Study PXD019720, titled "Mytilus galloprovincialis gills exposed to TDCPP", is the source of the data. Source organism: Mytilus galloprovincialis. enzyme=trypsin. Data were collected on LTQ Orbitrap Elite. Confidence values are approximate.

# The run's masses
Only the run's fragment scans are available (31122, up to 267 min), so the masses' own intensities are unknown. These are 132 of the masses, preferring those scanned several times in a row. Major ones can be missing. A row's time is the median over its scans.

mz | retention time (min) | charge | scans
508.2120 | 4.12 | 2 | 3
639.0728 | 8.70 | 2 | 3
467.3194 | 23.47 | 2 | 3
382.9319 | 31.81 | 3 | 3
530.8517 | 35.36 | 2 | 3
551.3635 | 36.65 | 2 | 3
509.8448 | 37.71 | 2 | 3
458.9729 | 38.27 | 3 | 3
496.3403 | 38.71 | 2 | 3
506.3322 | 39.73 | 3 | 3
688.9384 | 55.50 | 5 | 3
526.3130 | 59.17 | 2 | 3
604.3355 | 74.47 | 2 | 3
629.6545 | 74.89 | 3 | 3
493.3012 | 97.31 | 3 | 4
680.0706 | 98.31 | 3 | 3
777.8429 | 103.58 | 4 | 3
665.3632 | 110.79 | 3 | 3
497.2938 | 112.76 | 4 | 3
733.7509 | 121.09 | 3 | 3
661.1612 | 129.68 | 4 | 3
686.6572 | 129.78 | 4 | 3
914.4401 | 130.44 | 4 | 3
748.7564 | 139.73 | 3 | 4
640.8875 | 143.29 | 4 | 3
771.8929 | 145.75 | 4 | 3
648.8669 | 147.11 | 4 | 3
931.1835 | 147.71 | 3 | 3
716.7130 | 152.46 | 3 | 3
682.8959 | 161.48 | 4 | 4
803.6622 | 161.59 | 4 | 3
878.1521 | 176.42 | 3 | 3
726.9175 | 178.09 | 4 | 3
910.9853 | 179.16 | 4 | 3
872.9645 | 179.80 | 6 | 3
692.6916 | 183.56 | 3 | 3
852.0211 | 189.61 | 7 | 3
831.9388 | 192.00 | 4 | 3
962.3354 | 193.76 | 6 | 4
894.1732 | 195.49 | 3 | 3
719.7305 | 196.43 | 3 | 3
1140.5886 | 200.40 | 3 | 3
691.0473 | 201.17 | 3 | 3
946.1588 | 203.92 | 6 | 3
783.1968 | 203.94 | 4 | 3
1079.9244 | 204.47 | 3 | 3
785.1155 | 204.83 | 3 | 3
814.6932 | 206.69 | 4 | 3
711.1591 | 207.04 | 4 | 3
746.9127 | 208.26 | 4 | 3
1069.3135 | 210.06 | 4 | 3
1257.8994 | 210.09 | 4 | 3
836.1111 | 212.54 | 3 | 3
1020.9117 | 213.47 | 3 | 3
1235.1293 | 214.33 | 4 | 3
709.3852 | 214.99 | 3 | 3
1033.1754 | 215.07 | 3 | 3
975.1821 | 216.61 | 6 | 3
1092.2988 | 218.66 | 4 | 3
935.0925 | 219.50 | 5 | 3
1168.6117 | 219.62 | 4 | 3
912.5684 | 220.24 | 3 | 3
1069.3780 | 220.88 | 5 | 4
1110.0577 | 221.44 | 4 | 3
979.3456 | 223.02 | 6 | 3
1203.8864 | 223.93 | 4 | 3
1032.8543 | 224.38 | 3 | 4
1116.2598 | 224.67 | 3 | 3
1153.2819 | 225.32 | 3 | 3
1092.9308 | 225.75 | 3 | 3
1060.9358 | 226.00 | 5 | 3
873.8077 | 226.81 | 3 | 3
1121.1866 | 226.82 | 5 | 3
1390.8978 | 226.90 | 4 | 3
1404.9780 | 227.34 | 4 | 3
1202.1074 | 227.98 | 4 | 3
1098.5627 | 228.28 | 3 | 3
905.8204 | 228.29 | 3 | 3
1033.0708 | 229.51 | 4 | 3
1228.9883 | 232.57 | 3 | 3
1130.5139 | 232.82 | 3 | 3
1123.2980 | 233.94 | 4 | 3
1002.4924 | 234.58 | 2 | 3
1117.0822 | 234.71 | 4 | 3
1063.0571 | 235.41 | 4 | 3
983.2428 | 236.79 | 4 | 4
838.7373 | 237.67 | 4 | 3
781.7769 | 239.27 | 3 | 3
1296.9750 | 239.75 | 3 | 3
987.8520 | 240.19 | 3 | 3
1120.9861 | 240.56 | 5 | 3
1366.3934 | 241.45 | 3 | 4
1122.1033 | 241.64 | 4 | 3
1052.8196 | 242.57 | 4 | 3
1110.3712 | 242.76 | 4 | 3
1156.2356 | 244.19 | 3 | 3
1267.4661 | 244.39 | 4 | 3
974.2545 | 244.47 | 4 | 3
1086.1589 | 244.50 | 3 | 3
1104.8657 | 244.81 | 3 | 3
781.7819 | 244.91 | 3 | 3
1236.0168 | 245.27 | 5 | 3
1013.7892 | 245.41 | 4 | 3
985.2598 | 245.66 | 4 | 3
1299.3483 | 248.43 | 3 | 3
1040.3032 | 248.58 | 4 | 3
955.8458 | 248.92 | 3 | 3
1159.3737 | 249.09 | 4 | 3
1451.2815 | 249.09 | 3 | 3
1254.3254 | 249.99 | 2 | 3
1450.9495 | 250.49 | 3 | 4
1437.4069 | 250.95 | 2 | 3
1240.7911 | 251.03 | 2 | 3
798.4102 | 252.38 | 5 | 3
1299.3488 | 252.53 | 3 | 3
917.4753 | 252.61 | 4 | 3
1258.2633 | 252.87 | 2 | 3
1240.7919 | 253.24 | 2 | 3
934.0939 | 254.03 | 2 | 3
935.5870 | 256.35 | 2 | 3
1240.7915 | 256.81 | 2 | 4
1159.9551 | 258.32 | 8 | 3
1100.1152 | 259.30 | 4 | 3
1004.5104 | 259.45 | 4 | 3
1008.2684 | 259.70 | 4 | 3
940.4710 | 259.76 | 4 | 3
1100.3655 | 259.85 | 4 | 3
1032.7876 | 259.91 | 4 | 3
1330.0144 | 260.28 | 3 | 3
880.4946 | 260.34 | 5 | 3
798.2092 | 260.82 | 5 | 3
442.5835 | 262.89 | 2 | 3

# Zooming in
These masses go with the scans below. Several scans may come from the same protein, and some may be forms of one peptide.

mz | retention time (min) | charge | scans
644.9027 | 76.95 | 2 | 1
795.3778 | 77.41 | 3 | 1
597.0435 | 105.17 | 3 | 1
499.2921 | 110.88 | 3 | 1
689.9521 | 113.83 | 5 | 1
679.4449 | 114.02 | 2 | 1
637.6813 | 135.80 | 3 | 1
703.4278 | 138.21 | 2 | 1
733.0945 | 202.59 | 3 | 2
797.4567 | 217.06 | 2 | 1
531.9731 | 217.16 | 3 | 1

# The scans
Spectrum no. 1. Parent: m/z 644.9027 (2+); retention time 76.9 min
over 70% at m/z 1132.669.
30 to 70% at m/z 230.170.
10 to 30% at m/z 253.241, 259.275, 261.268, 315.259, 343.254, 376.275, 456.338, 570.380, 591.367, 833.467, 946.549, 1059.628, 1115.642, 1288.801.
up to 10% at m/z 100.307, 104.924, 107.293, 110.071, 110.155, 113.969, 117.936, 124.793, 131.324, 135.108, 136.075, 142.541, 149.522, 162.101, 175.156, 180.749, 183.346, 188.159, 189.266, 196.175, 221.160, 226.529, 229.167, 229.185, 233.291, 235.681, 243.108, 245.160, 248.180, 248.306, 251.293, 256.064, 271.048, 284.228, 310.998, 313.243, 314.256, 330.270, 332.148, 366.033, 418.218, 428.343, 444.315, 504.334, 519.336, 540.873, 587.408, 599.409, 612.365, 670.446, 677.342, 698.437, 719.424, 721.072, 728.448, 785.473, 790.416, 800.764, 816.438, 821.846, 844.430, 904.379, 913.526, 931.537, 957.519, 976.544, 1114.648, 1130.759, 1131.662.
Candidate peptides:
1. (tmt)-LLNQSQK(tmt) (0.35)
2. (tmt)-LLNQQSK(tmt) (0.20)
3. (tmt)-LINQQSK(tmt) (0.20)
Ions assigned under the best match: 230.170 -> intact tag, 315.259 -> a1, 343.254 -> b1, 376.275 -> y1, 428.343 -> a2, 456.338 -> b2, 504.334 -> y2, 570.380 -> b3, 591.367 -> y3, 670.446 -> a4, 698.437 -> b4, 719.424 -> y4, 785.473 -> b5, 816.438 -> y5-NH3, 833.467 -> y5, 913.526 -> b6, 946.549 -> y6, 1288.801 -> precursor

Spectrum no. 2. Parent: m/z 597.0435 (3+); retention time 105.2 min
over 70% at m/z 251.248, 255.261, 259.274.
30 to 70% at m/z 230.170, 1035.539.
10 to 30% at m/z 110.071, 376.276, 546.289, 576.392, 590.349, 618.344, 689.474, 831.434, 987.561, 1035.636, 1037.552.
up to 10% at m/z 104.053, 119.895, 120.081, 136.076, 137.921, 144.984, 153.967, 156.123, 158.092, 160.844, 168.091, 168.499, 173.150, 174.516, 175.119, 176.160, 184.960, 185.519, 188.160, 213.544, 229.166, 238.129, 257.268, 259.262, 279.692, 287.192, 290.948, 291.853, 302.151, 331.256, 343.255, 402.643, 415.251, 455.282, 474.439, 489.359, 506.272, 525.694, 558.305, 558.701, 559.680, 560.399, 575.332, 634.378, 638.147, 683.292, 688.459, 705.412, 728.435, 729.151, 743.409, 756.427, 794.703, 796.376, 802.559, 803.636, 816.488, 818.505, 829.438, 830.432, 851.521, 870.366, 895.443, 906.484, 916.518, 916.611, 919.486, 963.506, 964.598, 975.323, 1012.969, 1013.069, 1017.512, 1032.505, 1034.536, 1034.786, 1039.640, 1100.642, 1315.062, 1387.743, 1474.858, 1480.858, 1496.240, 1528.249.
Candidate peptides:
1. (tmt)-K(tmt)GNNDILSLK(tmt) (0.90)
Ions assigned: 230.170 -> intact tag, 279.692 -> y3-H2O++, 376.276 -> y1, 489.359 -> y2, 576.392 -> y3, 689.474 -> y4, 802.559 -> y5, 987.561 -> b5, 1100.642 -> b6
Apparently also in the isolation window: (tmt)-GPAYPFGVR/2 at m/z 596.84, with 175.119 -> y1, 455.282 -> b3, 575.332 -> y5, 618.344 -> b4, 906.484 -> y8, 919.486 -> b7

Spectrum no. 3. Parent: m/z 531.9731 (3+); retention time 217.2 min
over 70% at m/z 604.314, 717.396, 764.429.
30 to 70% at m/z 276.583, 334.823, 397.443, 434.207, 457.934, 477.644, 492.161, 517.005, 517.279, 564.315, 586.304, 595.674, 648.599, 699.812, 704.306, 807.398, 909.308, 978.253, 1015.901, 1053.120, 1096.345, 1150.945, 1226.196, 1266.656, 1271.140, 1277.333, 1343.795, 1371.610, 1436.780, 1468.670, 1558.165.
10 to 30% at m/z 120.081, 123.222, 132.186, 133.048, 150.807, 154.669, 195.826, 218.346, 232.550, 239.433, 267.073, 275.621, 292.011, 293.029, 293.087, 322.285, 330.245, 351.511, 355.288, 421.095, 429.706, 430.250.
Candidate peptides:
1. (tmt)-EASSLLSLLFER (0.99)
Ions assigned: 120.081 -> Imm-F, 430.250 -> b2, 434.207 -> y3-NH3, 517.279 -> b3, 564.315 -> y4, 586.304 -> b4-H2O, 604.314 -> b4, 717.396 -> b5, 764.429 -> y6

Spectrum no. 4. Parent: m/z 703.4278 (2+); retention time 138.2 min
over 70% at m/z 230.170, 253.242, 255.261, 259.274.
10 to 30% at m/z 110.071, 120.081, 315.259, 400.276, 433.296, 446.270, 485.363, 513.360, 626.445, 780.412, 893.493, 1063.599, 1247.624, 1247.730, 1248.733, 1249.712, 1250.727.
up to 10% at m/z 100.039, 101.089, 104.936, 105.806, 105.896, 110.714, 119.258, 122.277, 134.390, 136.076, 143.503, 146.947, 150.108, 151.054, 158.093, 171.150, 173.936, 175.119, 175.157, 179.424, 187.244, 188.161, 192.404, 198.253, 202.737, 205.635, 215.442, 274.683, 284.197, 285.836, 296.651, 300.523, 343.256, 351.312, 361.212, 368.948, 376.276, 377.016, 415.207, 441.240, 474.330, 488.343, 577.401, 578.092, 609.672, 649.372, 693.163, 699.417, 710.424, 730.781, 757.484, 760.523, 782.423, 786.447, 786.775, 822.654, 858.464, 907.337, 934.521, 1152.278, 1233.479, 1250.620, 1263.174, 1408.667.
Candidate peptides:
1. (tmt)-IGIIMTDGK(tmt) (0.99)
Ions assigned: 230.170 -> intact tag, 315.259 -> a1, 343.256 -> b1, 376.276 -> y1, 400.276 -> b2, 433.296 -> y2, 485.363 -> a3, 513.360 -> b3, 626.445 -> b4, 649.372 -> y4, 757.484 -> b5, 780.412 -> y5, 893.493 -> y6, 1063.599 -> y8

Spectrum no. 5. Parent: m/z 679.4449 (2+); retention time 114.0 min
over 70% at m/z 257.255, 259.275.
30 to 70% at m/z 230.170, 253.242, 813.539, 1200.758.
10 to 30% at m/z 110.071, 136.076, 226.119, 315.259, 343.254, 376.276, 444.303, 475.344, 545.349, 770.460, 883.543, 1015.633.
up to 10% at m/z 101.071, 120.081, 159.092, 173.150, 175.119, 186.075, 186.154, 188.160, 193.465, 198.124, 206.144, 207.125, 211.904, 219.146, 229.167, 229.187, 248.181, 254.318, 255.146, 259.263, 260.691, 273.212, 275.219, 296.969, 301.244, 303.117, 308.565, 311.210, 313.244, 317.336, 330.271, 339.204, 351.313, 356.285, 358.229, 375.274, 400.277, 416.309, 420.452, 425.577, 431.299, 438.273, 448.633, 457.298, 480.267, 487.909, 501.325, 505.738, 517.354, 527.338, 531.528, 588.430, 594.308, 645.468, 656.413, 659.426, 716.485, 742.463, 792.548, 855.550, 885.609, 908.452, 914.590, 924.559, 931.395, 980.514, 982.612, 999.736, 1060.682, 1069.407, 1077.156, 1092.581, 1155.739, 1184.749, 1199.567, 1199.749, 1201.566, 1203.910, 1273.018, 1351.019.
Candidate peptides:
1. (tmt)-LTTPQIVK(tmt) (0.99)
Ions assigned: 101.071 -> Imm-Q, 230.170 -> intact tag, 315.259 -> a1, 339.204 -> int. PQI, 343.254 -> b1, 376.276 -> y1, 416.309 -> a2, 438.273 -> int. PQIV, 444.303 -> b2, 475.344 -> y2, 517.354 -> a3, 527.338 -> b3-H2O, 545.349 -> b3, 588.430 -> y3, 716.485 -> y4, 742.463 -> a5, 770.460 -> b5, 813.539 -> y5, 855.550 -> a6, 883.543 -> b6, 914.590 -> y6, 982.612 -> b7, 1015.633 -> y7

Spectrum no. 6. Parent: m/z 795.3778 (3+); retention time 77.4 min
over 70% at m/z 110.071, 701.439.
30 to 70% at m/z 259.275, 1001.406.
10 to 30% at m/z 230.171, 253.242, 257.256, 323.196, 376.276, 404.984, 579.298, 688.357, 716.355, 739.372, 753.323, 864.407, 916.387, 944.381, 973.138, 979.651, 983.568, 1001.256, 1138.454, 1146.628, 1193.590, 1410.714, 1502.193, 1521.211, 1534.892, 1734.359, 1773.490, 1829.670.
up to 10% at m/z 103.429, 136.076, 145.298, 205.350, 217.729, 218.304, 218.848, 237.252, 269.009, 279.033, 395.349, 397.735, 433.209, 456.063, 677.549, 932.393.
Candidate peptides:
1. (tmt)-GSC(cam)SC(cam)YGHASQC(cam)VPIDK(tmt) (0.75)
Ions assigned: 110.071 -> Imm-H, 136.076 -> Imm-Y, 230.171 -> intact tag, 376.276 -> y1, 701.439 -> y4, 916.387 -> a6, 944.381 -> b6, 1001.406 -> b7, 1138.454 -> b8

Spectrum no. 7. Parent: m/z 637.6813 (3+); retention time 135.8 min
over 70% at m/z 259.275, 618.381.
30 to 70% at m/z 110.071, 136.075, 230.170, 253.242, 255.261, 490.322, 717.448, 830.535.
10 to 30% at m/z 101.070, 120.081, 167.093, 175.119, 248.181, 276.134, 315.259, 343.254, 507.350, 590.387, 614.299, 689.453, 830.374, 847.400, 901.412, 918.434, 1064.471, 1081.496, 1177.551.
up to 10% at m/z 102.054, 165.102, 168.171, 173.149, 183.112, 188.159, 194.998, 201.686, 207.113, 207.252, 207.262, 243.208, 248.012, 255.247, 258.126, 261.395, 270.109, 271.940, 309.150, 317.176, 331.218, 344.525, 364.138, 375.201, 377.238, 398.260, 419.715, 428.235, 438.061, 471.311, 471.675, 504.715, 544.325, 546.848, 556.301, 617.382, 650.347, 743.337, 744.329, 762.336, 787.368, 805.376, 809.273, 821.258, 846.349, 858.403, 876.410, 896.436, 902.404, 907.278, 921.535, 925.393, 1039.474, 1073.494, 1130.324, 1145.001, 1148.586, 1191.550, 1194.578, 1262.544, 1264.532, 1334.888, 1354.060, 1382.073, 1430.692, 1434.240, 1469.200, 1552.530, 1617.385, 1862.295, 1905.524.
Candidate peptides:
1. (tmt)-IFQVLYASEGENRR (0.99)
Ions assigned: 101.070 -> Imm-Q, 102.054 -> Imm-E, 120.081 -> Imm-F, 136.075 -> Imm-Y, 175.119 -> y1, 230.170 -> intact tag, 276.134 -> int. FQ, 315.259 -> a1, 331.218 -> y2, 343.254 -> b1, 375.201 -> int. FQV, 428.235 -> y3-NH3, 490.322 -> b2, 556.301 -> y4-H2O, 590.387 -> a3, 614.299 -> y5-NH3, 618.381 -> b3, 689.453 -> a4, 717.448 -> b4, 743.337 -> y6-NH3, 830.374 -> y7-NH3, 830.535 -> b5, 847.400 -> y7, 901.412 -> y8-NH3, 918.434 -> y8, 1064.471 -> y9-NH3, 1081.496 -> y9, 1177.551 -> y10-NH3, 1194.578 -> y10

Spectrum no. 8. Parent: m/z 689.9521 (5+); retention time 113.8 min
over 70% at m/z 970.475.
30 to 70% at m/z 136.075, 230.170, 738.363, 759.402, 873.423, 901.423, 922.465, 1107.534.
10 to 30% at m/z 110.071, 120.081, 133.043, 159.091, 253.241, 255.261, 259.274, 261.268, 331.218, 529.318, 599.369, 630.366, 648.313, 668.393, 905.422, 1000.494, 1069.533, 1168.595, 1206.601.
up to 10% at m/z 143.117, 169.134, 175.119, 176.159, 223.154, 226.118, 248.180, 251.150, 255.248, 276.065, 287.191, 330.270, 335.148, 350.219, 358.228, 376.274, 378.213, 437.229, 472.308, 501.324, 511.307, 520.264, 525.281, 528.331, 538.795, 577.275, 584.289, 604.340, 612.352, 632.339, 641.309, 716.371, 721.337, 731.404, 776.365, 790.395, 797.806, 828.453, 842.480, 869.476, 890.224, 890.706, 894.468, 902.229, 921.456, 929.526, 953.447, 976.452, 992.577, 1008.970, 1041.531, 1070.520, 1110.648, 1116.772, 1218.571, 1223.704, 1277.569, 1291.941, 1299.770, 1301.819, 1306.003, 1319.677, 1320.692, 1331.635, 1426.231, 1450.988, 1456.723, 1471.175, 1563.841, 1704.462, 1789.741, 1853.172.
Candidate peptides:
1. (tmt)-TPTTC(cam)DAC(cam)NK(tmt)PVWHLVHPPQALEC(cam)R (0.99)
Ions assigned: 110.071 -> Imm-H, 133.043 -> Imm-C(cam), 159.091 -> Imm-W, 175.119 -> y1, 230.170 -> intact tag, 331.218 -> b1, 335.148 -> y2, 350.219 -> int. HLV, 437.229 -> int. WHL, 501.324 -> a3, 511.307 -> b3-H2O, 520.264 -> int. PVWH, 529.318 -> b3, 577.275 -> y4, 584.289 -> y22^5, 612.352 -> b4-H2O, 630.366 -> b4, 632.339 -> int. C(cam)NK(tmt), 648.313 -> y5, 776.365 -> y6, 790.395 -> b5, 873.423 -> y7, 905.422 -> b6, 953.447 -> y8-NH3, 970.475 -> y8, 976.452 -> b7, 1107.534 -> y9, 1206.601 -> y10, 1319.677 -> y11, 1426.231 -> b21-H2O++

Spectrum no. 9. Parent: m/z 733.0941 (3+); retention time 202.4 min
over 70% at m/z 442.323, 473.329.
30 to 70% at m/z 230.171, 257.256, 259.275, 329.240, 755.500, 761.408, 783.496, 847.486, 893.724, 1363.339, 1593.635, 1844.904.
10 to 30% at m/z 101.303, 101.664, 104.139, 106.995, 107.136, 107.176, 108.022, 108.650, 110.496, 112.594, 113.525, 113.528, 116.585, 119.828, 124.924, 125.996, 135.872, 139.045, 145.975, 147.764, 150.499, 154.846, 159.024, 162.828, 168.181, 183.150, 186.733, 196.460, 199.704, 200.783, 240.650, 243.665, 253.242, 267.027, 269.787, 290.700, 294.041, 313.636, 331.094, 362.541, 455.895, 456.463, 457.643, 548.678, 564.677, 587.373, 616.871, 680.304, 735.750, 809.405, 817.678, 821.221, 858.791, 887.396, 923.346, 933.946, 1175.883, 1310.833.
Candidate peptides:
1. (tmt)-VLPPFIPIEDPYNPK(tmt) (0.90)
Ions assigned: 230.171 -> intact tag, 329.240 -> b1, 442.323 -> b2, 473.329 -> y2, 587.373 -> y3, 755.500 -> a5, 783.496 -> b5, 847.486 -> y5

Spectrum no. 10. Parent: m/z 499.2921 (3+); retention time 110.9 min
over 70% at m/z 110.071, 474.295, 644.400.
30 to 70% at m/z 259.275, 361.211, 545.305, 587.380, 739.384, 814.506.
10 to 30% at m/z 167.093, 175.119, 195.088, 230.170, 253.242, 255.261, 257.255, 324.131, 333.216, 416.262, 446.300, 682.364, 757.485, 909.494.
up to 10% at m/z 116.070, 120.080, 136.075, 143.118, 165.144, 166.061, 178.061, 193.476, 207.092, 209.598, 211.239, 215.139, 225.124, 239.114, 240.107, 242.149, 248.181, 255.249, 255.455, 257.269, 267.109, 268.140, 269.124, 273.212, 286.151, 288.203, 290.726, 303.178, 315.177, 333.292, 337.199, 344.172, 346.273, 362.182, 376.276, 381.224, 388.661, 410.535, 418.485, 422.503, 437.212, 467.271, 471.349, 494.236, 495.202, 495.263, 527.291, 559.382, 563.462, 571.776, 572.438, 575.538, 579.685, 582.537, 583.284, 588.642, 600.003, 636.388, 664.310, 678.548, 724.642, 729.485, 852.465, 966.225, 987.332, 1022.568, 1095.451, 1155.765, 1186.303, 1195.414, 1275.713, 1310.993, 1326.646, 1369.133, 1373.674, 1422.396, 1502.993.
Candidate peptides:
1. (tmt)-MIIGIGHELQR (0.99)
Ions assigned: 110.071 -> Imm-H, 167.093 -> int. GH-CO, 175.119 -> y1, 195.088 -> int. GH, 230.170 -> intact tag, 239.114 -> int. HE-CO, 242.149 -> int. LQ, 267.109 -> int. HE, 286.151 -> y2-NH3, 303.178 -> y2, 324.131 -> int. GHE, 333.216 -> a1, 361.211 -> b1, 416.262 -> y3, 437.212 -> int. IGHE, 446.300 -> a2, 474.295 -> b2, 527.291 -> y4-H2O, 545.305 -> y4, 559.382 -> a3, 587.380 -> b3, 644.400 -> b4, 682.364 -> y5, 729.485 -> a5, 739.384 -> y6, 757.485 -> b5, 814.506 -> b6, 852.465 -> y7, 909.494 -> y8, 1022.568 -> y9

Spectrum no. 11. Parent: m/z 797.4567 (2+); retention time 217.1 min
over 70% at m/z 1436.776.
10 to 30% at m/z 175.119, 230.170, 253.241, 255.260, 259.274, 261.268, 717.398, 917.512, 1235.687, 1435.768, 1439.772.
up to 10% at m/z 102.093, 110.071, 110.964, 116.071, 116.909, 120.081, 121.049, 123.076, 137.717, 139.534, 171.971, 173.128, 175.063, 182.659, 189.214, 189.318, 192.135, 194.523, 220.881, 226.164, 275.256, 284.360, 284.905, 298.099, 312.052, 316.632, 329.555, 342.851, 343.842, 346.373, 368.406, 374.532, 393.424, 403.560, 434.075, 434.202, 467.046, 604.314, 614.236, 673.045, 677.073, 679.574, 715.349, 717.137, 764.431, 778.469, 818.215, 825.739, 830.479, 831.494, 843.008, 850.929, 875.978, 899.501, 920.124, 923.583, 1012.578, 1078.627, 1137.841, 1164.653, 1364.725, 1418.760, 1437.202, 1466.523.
The same neutral mass as scan 3, at another charge and at about the same time. Shared peaks include scan 3's b4, b5 and y6.
Candidate peptides:
1. (tmt)-EASSLLSLLFER (0.99)
Ions assigned: 120.081 -> Imm-F, 175.119 -> y1, 230.170 -> intact tag, 434.202 -> y3-NH3, 604.314 -> b4, 717.398 -> b5, 764.431 -> y6, 830.479 -> b6, 899.501 -> b7-H2O, 917.512 -> b7, 1012.578 -> b8-H2O, 1164.653 -> y10, 1235.687 -> y11

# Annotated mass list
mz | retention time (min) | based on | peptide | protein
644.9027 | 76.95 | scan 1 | (tmt)-LLNQSQK(tmt) (only a guess) | -
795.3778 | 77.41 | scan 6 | (tmt)-GSC(cam)SC(cam)YGHASQC(cam)VPIDK(tmt) (uncertain) | Laminin, beta 1 (A0A8B6D042), if the peptide is right
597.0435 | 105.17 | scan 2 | (tmt)-K(tmt)GNNDILSLK(tmt) | Laminin, beta 1 (A0A8B6D042)
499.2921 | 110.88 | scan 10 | (tmt)-MIIGIGHELQR | Uncharacterized protein (A0A8B6G795)
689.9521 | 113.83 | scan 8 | (tmt)-TPTTC(cam)DAC(cam)NK(tmt)PVWHLVHPPQALEC(cam)R | non-specific serine/threonine protein kinase (A0A8B6GUF9)
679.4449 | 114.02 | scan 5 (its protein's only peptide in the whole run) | (tmt)-LTTPQIVK(tmt) | Myosin V (A0A8B6FZZ0) (rests on one peptide)
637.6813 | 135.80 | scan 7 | (tmt)-IFQVLYASEGENRR | non-specific serine/threonine protein kinase (A0A8B6GUF9)
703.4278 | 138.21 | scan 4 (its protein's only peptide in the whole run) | (tmt)-IGIIMTDGK(tmt) | VWFA domain-containing protein (A0A8B6BGT6) (rests on one peptide)
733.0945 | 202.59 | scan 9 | (tmt)-VLPPFIPIEDPYNPK(tmt) | Laminin, beta 1 (A0A8B6D042)
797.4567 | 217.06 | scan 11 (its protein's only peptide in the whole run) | (tmt)-EASSLLSLLFER | Novel protein kinase C delta type (A0A8B6FL74) (rests on one peptide)
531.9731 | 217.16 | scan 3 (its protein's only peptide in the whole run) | (tmt)-EASSLLSLLFER | Novel protein kinase C delta type (A0A8B6FL74) (rests on one peptide)

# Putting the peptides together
- Scans 2 and 9: 2 peptides of Laminin, beta 1 (MGAL_10B068290, A0A8B6D042). These scans cover residues 203-217 and 1264-1273 of its 1761 residues. Scan 6 may belong here too.
- Scans 7 and 8: 2 peptides of non-specific serine/threonine protein kinase (MGAL_10B030722, A0A8B6GUF9). These scans cover residues 1204-1217 and 1247-1271 of its 1372 residues.